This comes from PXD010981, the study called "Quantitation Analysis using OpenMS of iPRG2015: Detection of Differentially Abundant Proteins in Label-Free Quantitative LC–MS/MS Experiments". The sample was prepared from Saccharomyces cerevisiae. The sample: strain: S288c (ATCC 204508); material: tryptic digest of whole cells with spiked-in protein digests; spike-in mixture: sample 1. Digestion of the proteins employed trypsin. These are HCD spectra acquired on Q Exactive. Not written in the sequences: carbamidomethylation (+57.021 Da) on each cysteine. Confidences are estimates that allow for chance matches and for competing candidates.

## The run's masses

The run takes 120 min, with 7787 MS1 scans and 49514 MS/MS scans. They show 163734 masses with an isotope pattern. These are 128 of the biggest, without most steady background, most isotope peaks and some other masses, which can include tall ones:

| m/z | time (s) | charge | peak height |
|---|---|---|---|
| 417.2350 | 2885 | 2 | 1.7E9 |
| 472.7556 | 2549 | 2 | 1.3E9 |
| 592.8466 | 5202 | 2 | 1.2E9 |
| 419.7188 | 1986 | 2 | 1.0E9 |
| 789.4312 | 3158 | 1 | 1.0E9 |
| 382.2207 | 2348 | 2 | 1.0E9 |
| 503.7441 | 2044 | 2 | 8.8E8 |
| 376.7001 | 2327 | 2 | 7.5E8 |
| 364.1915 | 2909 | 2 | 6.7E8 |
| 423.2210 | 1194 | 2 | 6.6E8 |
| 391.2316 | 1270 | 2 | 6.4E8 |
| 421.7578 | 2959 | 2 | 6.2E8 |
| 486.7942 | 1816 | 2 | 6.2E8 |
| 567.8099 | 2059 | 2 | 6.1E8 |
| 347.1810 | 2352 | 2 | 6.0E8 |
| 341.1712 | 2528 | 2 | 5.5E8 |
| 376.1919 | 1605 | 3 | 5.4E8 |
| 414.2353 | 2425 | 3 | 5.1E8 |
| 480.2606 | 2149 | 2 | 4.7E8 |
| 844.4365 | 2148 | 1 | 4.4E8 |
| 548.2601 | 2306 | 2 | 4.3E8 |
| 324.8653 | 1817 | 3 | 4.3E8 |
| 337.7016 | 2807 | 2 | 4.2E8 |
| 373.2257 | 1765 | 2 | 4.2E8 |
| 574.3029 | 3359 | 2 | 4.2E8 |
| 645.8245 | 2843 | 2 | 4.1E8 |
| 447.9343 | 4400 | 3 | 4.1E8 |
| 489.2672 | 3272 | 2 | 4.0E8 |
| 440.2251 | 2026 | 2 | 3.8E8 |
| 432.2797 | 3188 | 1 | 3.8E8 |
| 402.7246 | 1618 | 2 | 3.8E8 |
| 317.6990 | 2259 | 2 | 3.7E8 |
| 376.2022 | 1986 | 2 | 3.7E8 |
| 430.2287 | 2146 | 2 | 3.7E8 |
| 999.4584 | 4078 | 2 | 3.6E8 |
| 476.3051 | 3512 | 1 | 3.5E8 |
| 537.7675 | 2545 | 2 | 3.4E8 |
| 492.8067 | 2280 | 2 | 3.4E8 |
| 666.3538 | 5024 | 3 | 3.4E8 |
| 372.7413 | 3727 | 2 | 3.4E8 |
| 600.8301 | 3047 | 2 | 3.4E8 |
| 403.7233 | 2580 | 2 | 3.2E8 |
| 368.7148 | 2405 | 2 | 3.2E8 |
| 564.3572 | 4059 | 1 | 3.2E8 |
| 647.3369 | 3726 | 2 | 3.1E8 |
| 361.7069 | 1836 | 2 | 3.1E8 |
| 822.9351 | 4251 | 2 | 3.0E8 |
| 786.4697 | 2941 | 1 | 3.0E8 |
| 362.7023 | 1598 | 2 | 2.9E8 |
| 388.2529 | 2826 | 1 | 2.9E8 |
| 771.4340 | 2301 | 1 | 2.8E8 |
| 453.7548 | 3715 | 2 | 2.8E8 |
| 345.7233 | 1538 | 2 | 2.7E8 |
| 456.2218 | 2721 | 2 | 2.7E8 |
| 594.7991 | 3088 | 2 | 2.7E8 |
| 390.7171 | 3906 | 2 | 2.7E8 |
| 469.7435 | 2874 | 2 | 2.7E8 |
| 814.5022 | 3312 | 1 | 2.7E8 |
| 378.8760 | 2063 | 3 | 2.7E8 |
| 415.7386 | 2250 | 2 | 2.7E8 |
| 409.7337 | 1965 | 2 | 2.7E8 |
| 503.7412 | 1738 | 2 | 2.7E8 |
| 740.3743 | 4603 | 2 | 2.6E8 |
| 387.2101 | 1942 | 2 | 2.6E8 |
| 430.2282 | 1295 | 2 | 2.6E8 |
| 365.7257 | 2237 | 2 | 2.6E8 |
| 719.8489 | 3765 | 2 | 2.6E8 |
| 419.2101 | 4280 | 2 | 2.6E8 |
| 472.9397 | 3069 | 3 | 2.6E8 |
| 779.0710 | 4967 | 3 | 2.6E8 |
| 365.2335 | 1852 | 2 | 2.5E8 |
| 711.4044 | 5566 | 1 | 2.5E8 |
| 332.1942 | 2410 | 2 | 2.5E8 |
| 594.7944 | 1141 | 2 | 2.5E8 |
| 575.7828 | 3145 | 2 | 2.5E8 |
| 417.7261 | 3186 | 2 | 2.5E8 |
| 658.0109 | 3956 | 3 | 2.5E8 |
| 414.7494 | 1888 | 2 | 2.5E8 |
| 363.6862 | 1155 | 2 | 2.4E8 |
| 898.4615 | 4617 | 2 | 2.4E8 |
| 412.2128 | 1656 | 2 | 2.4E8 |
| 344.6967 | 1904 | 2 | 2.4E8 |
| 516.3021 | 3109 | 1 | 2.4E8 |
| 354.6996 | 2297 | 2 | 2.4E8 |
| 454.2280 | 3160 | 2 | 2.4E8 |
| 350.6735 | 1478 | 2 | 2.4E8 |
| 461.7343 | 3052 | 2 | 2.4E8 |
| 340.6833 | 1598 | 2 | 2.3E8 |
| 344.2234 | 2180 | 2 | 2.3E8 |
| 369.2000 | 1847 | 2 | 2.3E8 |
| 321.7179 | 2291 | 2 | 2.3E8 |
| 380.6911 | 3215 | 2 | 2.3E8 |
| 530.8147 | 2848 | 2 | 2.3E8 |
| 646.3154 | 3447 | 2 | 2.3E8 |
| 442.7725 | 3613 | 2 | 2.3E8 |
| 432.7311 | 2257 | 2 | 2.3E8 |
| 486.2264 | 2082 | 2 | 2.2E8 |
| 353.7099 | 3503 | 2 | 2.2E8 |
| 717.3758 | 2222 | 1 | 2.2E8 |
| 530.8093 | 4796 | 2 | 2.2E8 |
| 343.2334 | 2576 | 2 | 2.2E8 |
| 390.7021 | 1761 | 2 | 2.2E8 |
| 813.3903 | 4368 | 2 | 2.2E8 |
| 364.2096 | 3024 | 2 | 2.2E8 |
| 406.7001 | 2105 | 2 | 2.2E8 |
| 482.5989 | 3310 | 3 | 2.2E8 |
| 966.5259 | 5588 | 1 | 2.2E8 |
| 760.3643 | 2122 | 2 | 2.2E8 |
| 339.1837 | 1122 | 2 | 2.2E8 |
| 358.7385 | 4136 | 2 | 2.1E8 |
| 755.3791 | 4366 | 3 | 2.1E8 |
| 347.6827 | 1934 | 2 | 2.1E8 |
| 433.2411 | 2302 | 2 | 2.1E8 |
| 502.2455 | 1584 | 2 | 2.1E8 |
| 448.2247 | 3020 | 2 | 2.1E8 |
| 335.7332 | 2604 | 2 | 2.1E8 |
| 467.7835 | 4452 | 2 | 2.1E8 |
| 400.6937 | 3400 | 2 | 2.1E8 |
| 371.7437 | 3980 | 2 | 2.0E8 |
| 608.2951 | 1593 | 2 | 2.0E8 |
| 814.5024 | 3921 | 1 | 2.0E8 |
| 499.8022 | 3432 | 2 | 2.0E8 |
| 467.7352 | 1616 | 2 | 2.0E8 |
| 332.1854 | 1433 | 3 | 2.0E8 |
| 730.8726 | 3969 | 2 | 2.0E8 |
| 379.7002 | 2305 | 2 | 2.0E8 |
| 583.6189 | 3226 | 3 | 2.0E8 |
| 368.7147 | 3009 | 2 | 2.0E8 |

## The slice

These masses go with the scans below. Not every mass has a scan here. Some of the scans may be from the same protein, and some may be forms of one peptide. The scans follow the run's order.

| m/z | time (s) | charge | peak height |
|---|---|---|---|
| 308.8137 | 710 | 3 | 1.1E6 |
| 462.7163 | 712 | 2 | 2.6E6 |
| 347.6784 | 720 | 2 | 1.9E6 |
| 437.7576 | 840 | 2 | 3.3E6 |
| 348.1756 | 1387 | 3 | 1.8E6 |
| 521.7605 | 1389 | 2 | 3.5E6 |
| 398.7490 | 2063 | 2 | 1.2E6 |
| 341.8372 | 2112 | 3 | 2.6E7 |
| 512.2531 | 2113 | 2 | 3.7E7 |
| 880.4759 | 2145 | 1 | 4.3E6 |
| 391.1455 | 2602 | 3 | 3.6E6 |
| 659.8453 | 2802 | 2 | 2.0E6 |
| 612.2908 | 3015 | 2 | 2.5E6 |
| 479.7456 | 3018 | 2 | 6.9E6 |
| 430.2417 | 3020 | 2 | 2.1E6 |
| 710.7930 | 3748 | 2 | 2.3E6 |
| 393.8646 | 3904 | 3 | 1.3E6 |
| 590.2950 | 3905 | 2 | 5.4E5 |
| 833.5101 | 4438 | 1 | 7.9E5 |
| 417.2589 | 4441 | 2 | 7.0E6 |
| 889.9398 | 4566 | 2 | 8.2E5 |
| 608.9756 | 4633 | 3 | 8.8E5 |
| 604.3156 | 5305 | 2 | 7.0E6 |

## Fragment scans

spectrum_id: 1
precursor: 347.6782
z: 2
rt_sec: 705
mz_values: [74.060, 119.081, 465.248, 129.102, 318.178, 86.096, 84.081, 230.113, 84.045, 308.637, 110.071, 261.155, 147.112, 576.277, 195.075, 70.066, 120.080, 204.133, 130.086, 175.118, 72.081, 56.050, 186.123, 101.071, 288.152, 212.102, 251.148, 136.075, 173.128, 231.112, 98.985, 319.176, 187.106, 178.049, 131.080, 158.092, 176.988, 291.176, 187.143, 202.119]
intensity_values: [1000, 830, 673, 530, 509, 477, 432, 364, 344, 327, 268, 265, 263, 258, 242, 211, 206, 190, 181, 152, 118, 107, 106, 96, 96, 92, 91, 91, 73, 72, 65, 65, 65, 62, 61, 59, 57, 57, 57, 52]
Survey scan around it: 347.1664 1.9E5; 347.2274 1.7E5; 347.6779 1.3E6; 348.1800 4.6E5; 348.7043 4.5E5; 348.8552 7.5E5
Interpreted peaks: y(1) at 147.11, y(2) at 204.13, y(3) at 261.16, y(4) at 318.18, y(5) at 465.25, b(2) at 230.11, y(1)-H2O at 129.10, y(1)-NH3 at 130.09, y(2)-H2O at 186.12, y(2)-NH3 at 187.11, y(6)-NH3 at 576.28, b(2)-H2O at 212.10, a(1) at 74.06, a(2) at 202.12, immonium Q-NH3 at 84.05, immonium K-NH3 at 84.08, immonium Q at 101.07, immonium F at 120.08
Proposed sequence: TQFGGGK - 99%
From: Small ribosomal subunit protein eS24A (RPS24A, P0CX31)

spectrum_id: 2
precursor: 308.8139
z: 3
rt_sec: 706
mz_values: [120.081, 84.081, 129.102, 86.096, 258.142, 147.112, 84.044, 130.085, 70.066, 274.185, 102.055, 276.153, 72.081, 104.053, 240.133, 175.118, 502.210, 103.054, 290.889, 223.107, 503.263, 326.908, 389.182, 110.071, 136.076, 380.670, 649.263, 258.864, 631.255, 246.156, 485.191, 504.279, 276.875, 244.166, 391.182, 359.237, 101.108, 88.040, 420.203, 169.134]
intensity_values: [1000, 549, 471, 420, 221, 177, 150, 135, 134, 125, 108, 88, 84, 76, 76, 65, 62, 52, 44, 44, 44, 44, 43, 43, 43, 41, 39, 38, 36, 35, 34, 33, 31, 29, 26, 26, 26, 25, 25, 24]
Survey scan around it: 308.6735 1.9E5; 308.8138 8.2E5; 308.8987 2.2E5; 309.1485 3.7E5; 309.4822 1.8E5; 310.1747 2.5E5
Interpreted peaks: y(1) at 147.11, y(2) at 276.15, y(3) at 391.18, y(5) at 649.26, y(6)²⁺ at 389.18, y(1)-H2O at 129.10, y(1)-NH3 at 130.09, y(2)-H2O at 258.14, y(4)-H2O at 502.21, y(5)-H2O at 631.26, y(6)-NH3²⁺ at 380.67, immonium E-H2O at 84.04, immonium K-NH3 at 84.08, immonium D at 88.04, immonium K at 101.11, immonium E at 102.06, immonium F at 120.08
Proposed sequence: FKEEDEK - 99%
From: Heat shock protein SSA1 (SSA1, P10591) (or a close relative)

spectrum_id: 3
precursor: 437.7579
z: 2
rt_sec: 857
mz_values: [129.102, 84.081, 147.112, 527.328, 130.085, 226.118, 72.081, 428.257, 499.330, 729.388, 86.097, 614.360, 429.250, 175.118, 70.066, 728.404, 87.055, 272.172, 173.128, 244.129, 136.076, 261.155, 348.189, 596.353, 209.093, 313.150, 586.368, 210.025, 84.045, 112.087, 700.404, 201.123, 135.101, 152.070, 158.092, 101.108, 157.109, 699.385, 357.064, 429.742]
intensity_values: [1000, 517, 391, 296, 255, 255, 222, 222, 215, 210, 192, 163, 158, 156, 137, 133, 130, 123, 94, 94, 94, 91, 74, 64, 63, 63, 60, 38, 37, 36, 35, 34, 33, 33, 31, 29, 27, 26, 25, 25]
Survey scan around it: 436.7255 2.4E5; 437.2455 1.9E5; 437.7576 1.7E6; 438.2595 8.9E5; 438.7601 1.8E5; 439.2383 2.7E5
Interpreted peaks: y(1) at 147.11, y(2) at 261.16, y(3) at 348.19, b(4) at 428.26, b(5) at 527.33, b(6) at 614.36, b(7) at 728.40, y(1)-H2O at 129.10, y(1)-NH3 at 130.09, y(2)-NH3 at 244.13, b(6)-H2O at 596.35, a(5) at 499.33, a(6) at 586.37, a(7) at 700.40, internal SI-CO at 173.13, internal SI at 201.12, immonium V at 72.08, immonium K-NH3 at 84.08, immonium L/I at 86.10, immonium N at 87.06, immonium K at 101.11, immonium R-NH3 at 112.09
Proposed sequence: RSIAVSNK - 99%
From: High-affinity hexose transporter HXT6 (HXT6, P39003) (or a close relative)

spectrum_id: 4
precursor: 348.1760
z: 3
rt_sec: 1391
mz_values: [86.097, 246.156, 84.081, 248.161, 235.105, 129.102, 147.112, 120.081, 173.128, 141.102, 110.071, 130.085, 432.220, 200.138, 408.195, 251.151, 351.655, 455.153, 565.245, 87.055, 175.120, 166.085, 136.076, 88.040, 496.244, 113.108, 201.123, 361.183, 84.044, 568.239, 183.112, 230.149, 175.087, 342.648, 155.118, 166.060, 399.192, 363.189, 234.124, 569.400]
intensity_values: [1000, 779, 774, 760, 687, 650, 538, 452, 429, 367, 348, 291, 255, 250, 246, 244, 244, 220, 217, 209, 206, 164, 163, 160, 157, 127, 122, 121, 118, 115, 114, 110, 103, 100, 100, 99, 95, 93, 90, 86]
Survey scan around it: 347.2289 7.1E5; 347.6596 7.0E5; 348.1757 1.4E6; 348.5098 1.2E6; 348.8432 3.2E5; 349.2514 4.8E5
Interpreted peaks: y(1) at 147.11, y(2) at 248.16, y(3) at 363.19, y(5) at 565.25, y(6)²⁺ at 351.66, y(7)²⁺ at 408.20, y(1)-H2O at 129.10, y(1)-NH3 at 130.09, y(2)-H2O at 230.15, y(6)-H2O²⁺ at 342.65, y(7)-H2O²⁺ at 399.19, a(1) at 87.06, a(2) at 200.14, internal HSDD at 455.15, immonium K-NH3 at 84.08, immonium L/I at 86.10, immonium D at 88.04, immonium H at 110.07
Proposed sequence: NLLHSDDTK - 99%
From: Pentafunctional AROM polypeptide (ARO1, P08566)

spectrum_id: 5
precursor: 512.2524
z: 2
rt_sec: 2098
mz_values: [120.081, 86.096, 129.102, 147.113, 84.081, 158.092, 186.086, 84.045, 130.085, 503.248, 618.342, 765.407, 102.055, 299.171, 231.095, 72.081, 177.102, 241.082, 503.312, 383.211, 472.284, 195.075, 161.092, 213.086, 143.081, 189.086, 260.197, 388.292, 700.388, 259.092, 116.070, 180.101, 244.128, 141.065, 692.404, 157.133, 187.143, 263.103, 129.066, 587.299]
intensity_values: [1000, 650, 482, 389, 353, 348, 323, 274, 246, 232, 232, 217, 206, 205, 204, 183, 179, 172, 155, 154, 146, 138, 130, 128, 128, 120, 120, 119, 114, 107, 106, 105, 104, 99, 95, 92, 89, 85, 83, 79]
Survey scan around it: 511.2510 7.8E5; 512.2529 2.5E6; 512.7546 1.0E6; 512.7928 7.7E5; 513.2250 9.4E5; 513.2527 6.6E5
Interpreted peaks: y(1) at 147.11, y(2) at 260.20, y(3) at 388.29, y(4) at 503.31, y(5) at 618.34, y(6) at 765.41, y(6)²⁺ at 383.21, b(2) at 259.09, y(1)-H2O at 129.10, y(1)-NH3 at 130.09, b(2)-H2O at 241.08, a(1) at 102.06, a(2) at 231.10, p-H2O²⁺ at 503.25, internal DK at 244.13, internal FD at 263.10, immonium E-H2O at 84.05, immonium K-NH3 at 84.08, immonium L/I at 86.10, immonium F at 120.08
Proposed sequence: EEFDDKLK - 99%
From: Heat shock protein SSA1 (SSA1, P10591)

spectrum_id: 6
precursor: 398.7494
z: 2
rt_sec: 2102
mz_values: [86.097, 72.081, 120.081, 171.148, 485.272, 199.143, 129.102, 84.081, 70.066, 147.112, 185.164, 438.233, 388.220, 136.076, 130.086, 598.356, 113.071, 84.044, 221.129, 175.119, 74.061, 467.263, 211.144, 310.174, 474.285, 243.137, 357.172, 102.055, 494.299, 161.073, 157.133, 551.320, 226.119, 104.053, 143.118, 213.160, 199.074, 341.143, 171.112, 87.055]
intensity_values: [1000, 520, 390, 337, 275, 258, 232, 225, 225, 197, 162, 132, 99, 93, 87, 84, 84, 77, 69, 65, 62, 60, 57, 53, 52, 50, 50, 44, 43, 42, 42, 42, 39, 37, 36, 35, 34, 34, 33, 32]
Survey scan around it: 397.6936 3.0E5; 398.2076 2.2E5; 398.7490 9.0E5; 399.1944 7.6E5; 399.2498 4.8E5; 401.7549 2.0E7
Interpreted peaks: y(1) at 147.11, y(4) at 388.22, y(5) at 485.27, y(5)²⁺ at 243.14, y(6) at 598.36, b(2) at 199.14, y(1)-H2O at 129.10, y(1)-NH3 at 130.09, y(5)-H2O at 467.26, a(2) at 171.15, internal VI-CO at 185.16, internal IP at 211.14, internal VI at 213.16, immonium P at 70.07, immonium V at 72.08, immonium K-NH3 at 84.08, immonium L/I at 86.10
Proposed sequence: VVIPPGSK - 95%
From: Pentafunctional AROM polypeptide (ARO1, P08566)

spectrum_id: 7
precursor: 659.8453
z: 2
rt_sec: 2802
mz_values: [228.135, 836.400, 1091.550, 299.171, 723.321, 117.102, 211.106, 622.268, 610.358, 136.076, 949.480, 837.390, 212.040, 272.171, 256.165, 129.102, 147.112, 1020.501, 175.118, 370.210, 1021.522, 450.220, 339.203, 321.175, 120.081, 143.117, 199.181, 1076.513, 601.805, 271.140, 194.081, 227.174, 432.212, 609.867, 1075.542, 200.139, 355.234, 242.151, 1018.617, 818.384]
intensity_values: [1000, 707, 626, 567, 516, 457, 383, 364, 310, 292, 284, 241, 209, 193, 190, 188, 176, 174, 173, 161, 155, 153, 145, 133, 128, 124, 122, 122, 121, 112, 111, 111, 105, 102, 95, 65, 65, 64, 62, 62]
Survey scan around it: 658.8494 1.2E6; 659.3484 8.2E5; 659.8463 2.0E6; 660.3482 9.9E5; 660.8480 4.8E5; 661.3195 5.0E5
Interpreted peaks: y(1) at 147.11, y(3) at 321.18, y(4) at 450.22, y(6) at 622.27, y(7) at 723.32, y(8) at 836.40, y(9) at 949.48, y(10) at 1020.50, y(11) at 1091.55, b(2) at 228.14, b(3) at 299.17, b(4) at 370.21, y(1)-H2O at 129.10, y(4)-H2O at 432.21, y(8)-H2O at 818.38, y(12)-NH3²⁺ at 601.81, b(2)-NH3 at 211.11, a(2) at 200.14, internal IL-CO at 199.18, internal IL at 227.17, internal AAI at 256.17, internal QAA at 271.14
Proposed sequence: VQAAILTGDESSK - 99%
From: Heat shock protein SSA1 (SSA1, P10591) (or a close relative)

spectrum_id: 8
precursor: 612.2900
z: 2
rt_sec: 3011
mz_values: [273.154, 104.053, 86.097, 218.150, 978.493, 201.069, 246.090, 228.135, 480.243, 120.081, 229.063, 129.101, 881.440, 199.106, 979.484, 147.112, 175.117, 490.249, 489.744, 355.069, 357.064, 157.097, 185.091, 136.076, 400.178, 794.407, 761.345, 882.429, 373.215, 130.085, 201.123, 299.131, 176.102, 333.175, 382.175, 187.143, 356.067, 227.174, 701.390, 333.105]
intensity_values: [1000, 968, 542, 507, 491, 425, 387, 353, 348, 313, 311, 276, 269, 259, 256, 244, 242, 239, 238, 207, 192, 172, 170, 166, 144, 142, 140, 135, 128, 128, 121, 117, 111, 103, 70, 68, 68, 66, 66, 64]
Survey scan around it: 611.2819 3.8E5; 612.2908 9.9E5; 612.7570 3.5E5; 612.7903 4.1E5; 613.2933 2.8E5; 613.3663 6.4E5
Interpreted peaks: y(1) at 147.11, y(2) at 218.15, y(3) at 333.18, y(4) at 480.24, y(7) at 794.41, y(8) at 881.44, y(9) at 978.49, y(9)²⁺ at 489.74, b(2) at 246.09, y(1)-H2O at 129.10, y(1)-NH3 at 130.09, y(2)-NH3 at 201.12, b(2)-NH3 at 229.06, internal PS-CO at 157.10, internal PS at 185.09, internal PSNT at 400.18, immonium M at 104.05, immonium F at 120.08, y(9)²⁺ 13C at 490.25
Proposed sequence: MNPSNTVFDAK - 99%
From: Heat shock protein SSA1 (SSA1, P10591)

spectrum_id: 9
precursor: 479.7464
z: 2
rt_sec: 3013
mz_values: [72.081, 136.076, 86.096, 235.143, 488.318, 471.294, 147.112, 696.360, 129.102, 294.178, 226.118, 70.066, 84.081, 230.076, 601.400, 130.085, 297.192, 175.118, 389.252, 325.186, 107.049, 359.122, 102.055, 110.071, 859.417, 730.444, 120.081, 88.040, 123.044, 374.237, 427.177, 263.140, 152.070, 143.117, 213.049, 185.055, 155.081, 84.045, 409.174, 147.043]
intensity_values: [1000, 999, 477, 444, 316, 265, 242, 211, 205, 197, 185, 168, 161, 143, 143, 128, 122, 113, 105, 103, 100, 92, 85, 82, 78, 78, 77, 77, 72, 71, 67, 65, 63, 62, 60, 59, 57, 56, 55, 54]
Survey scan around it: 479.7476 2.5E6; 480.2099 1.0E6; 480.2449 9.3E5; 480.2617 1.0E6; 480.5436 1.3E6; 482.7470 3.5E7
Interpreted peaks: y(1) at 147.11, y(2) at 294.18, y(6) at 696.36, y(7) at 859.42, b(2) at 263.14, y(1)-H2O at 129.10, y(1)-NH3 at 130.09, a(2) at 235.14, immonium V at 72.08, immonium K-NH3 at 84.08, immonium D at 88.04, immonium F at 120.08, immonium Y at 136.08
Proposed sequence: VYTDSVFK - 95%
From: Pentafunctional AROM polypeptide (ARO1, P08566)

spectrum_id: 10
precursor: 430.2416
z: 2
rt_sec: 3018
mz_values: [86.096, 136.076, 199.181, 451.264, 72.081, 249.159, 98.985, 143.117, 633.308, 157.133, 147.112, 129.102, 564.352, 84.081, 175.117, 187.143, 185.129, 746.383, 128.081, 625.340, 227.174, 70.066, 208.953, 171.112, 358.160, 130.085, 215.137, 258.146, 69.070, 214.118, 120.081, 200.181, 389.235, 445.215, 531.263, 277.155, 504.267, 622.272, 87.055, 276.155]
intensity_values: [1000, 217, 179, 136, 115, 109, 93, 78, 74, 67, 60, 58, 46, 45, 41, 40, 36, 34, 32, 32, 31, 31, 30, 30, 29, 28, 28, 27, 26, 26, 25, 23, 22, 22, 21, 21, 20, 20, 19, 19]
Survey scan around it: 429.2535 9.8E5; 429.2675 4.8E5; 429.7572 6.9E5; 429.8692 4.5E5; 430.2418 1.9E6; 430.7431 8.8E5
Interpreted peaks: y(1) at 147.11, y(2) at 276.16, y(3) at 389.24, y(4) at 504.27, y(5) at 633.31, y(6) at 746.38, b(2) at 227.17, y(1)-H2O at 129.10, y(1)-NH3 at 130.09, y(2)-H2O at 258.15, a(2) at 199.18, internal LED at 358.16, immonium K-NH3 at 84.08, immonium L/I at 86.10
Proposed sequence: LLEDLEK - 80% or LLEDIEK - 20%
These differ only by I and L, which have the same mass.
From: Large ribosomal subunit protein bL27m (MRP7, P12687) (or a close relative)

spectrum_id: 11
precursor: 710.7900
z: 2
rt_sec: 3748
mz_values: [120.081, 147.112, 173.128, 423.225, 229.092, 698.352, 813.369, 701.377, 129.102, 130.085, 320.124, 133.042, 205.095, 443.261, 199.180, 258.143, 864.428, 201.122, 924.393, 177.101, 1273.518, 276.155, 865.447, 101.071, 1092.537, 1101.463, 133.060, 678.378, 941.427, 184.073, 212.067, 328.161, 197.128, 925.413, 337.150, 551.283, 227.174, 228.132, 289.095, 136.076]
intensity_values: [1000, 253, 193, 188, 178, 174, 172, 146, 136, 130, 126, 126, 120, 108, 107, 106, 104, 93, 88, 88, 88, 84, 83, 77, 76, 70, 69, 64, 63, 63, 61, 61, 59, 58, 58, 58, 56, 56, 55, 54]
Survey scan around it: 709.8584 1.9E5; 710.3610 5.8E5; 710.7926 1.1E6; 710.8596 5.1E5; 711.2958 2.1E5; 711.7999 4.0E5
Interpreted peaks: y(1) at 147.11, y(2) at 276.16, y(3) at 423.23, y(4) at 551.28, y(5) at 698.35, y(6) at 813.37, y(7) at 941.43, y(8) at 1101.46, y(10) at 1273.52, b(2) at 205.10, b(3) at 320.12, y(1)-H2O at 129.10, y(1)-NH3 at 130.09, y(2)-H2O at 258.14, a(2) at 177.10, internal CQ at 289.10, immonium Q at 101.07, immonium F at 120.08, immonium C(cam) at 133.04
Proposed sequence: FGDCQDFQFEK - 90%
From: 60S ribosome subunit biogenesis protein NOP8 (NOP8, Q08287)

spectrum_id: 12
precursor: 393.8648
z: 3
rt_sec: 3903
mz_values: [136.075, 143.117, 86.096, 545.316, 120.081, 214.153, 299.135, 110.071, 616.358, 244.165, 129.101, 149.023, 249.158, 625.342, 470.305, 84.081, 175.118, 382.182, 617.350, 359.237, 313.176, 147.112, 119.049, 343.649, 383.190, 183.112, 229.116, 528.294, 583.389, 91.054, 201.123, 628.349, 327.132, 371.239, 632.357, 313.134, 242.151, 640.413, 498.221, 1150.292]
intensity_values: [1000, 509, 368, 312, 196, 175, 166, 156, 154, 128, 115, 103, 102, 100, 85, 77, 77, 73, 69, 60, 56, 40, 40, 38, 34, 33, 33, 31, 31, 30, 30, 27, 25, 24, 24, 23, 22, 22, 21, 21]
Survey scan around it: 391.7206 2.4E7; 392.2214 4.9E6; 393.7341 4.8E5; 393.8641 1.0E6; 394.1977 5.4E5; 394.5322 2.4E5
Interpreted peaks: y(1) at 147.11, y(2) at 244.17, y(4) at 528.29, y(5) at 625.34, y(5)²⁺ at 313.18, b(2) at 327.13, y(1)-H2O at 129.10, a(2) at 299.14, internal LD-CO at 201.12, internal LD at 229.12, immonium K-NH3 at 84.08, immonium L/I at 86.10, immonium H at 110.07, immonium F at 120.08, immonium Y at 136.08
Proposed sequence: YYLDPFHPK - 99%
From: Large ribosomal subunit protein bL27m (MRP7, P12687)

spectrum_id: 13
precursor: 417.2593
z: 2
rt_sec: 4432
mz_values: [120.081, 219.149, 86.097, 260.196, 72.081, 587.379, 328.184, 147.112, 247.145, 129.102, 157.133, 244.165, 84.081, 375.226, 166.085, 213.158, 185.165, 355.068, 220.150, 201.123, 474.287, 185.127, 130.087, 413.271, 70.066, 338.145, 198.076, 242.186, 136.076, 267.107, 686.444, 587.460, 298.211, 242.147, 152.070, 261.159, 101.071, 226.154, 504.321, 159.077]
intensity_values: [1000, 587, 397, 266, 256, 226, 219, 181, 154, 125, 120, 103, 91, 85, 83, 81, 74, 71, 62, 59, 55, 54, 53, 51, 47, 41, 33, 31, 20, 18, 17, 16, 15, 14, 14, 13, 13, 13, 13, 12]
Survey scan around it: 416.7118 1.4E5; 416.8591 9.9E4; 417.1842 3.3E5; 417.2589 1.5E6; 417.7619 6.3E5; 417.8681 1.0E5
Interpreted peaks: y(1) at 147.11, y(2) at 260.20, y(3) at 375.23, y(4) at 474.29, y(5) at 587.38, y(6) at 686.44, b(2) at 247.15, y(1)-H2O at 129.10, y(1)-NH3 at 130.09, y(2)-H2O at 242.19, a(2) at 219.15, internal VL-CO at 185.17, internal VL at 213.16, internal LVD at 328.18, immonium V at 72.08, immonium K-NH3 at 84.08, immonium L/I at 86.10, immonium F at 120.08
Proposed sequence: FVLVDIK - 99%
From: Pentafunctional AROM polypeptide (ARO1, P08566)

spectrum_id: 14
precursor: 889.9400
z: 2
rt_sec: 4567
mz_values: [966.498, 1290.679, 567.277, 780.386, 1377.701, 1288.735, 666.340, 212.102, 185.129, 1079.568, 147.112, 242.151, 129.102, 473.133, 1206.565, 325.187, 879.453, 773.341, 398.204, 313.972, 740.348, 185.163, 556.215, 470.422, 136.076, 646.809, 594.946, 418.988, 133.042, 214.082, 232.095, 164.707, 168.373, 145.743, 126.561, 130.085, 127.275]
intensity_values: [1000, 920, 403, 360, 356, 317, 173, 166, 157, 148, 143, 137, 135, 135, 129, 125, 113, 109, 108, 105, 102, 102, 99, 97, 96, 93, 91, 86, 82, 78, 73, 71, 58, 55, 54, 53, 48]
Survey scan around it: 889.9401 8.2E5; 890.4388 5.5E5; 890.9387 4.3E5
Interpreted peaks: y(1) at 147.11, y(5) at 567.28, y(6) at 666.34, y(7) at 780.39, y(8) at 879.45, y(9) at 966.50, y(10) at 1079.57, y(12) at 1290.68, y(13) at 1377.70, b(2) at 185.13, b(3) at 242.15, y(1)-H2O at 129.10, y(1)-NH3 at 130.09, internal PN at 212.10, internal PNI at 325.19, immonium C(cam) at 133.04
Proposed sequence: IAGCSPNISVNVGDFTK - 99%
From: 25S rRNA (cytosine(2278)-C(5))-methyltransferase (RCM1, P53972)

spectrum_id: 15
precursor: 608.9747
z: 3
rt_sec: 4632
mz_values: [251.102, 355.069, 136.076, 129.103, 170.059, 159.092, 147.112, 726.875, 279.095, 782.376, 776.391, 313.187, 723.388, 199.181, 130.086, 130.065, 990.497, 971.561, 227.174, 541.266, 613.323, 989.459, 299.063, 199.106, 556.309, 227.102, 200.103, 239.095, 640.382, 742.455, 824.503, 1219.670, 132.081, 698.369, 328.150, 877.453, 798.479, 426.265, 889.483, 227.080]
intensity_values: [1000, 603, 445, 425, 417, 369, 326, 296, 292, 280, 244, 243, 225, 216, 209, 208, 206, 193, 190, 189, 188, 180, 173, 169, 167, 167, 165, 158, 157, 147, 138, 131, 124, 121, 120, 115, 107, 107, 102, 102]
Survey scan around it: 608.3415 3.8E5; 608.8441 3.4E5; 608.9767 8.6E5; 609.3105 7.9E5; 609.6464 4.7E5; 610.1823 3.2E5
Interpreted peaks: y(1) at 147.11, y(5) at 640.38, y(7) at 824.50, y(8) at 971.56, y(10) at 1219.67, y(12)²⁺ at 723.39, b(2) at 279.10, y(1)-H2O at 129.10, y(1)-NH3 at 130.09, a(2) at 251.10, internal TPE at 328.15, immonium Y at 136.08
Proposed sequence: DYTPETFFALHDIKK - 99%
From: Protein SSP120 (SSP120, P39931)

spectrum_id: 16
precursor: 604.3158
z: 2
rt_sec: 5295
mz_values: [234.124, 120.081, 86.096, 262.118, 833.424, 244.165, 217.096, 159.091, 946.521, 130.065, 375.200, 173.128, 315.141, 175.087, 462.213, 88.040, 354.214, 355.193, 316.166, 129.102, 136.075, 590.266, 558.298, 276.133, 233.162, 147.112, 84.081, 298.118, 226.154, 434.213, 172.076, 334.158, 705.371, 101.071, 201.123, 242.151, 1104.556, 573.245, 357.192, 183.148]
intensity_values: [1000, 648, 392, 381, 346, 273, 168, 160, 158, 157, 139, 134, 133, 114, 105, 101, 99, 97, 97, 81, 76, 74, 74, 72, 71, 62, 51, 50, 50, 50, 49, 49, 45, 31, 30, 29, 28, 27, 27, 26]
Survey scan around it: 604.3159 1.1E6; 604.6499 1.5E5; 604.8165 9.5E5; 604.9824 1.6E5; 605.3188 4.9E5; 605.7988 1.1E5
Interpreted peaks: y(1) at 147.11, y(2) at 244.17, y(4) at 558.30, y(5) at 705.37, y(7) at 833.42, y(8) at 946.52, b(2) at 262.12, b(3) at 375.20, y(1)-H2O at 129.10, y(2)-H2O at 226.15, y(3)-H2O at 354.21, y(3)-NH3 at 355.19, b(3)-H2O at 357.19, a(2) at 234.12, internal IGA at 242.15, internal GAF at 276.13, internal FWQ at 462.21, immonium K-NH3 at 84.08, immonium L/I at 86.10, immonium Q at 101.07, immonium F at 120.08, immonium W at 159.09
Proposed sequence: NFIGAFWQPK - 99%
From: Pentafunctional AROM polypeptide (ARO1, P08566)

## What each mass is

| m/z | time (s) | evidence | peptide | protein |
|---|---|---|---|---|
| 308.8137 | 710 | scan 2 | FKEEDEK | SSA1 (or a close relative) |
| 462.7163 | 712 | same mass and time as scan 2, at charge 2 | FKEEDEK | SSA1 (or a close relative) |
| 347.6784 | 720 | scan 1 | TQFGGGK | RPS24A |
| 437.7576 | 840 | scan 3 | RSIAVSNK | HXT6 (or a close relative) |
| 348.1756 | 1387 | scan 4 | NLLHSDDTK | ARO1 |
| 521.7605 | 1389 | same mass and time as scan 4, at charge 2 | NLLHSDDTK | ARO1 |
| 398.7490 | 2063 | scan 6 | VVIPPGSK | ARO1 |
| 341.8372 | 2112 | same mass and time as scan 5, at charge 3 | EEFDDKLK | SSA1 |
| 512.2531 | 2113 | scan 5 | EEFDDKLK | SSA1 |
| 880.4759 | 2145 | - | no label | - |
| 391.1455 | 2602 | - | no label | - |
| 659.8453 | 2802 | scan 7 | VQAAILTGDESSK | SSA1 (or a close relative) |
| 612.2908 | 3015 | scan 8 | MNPSNTVFDAK | SSA1 |
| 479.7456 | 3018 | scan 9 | VYTDSVFK | ARO1 |
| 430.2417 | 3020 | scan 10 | LLEDLEK (I or L uncertain) | MRP7 (or a close relative) |
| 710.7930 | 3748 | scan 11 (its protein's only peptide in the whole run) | FGDCQDFQFEK | NOP8 (rests on one peptide) |
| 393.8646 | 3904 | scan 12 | YYLDPFHPK | MRP7 |
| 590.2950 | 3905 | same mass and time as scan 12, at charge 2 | YYLDPFHPK | MRP7 |
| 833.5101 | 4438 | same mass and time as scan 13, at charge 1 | FVLVDIK | ARO1 |
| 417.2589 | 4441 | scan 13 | FVLVDIK | ARO1 |
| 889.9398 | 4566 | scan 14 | IAGCSPNISVNVGDFTK | RCM1 |
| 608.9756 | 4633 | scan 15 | DYTPETFFALHDIKK | SSP120 |
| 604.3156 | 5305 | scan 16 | NFIGAFWQPK | ARO1 |

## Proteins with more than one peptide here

- Scans 2, 5, 7 and 8: 4 peptides of Heat shock protein SSA1 (SSA1, P10591). These scans cover residues 59-69, 372-384, 522-528 and 585-592 of its 642 residues. 2 of the peptides could also come from a close relative.
- Scans 4, 6, 9, 13 and 16: 5 peptides of Pentafunctional AROM polypeptide (ARO1, P08566). These scans cover residues 157-173, 418-425, 446-454 and 562-569 of its 1588 residues.
- Scans 10 and 12: 2 peptides of Large ribosomal subunit protein bL27m (MRP7, P12687). These scans cover residues 95-103 and 282-288 of its 371 residues. 1 of the peptides could also come from a close relative.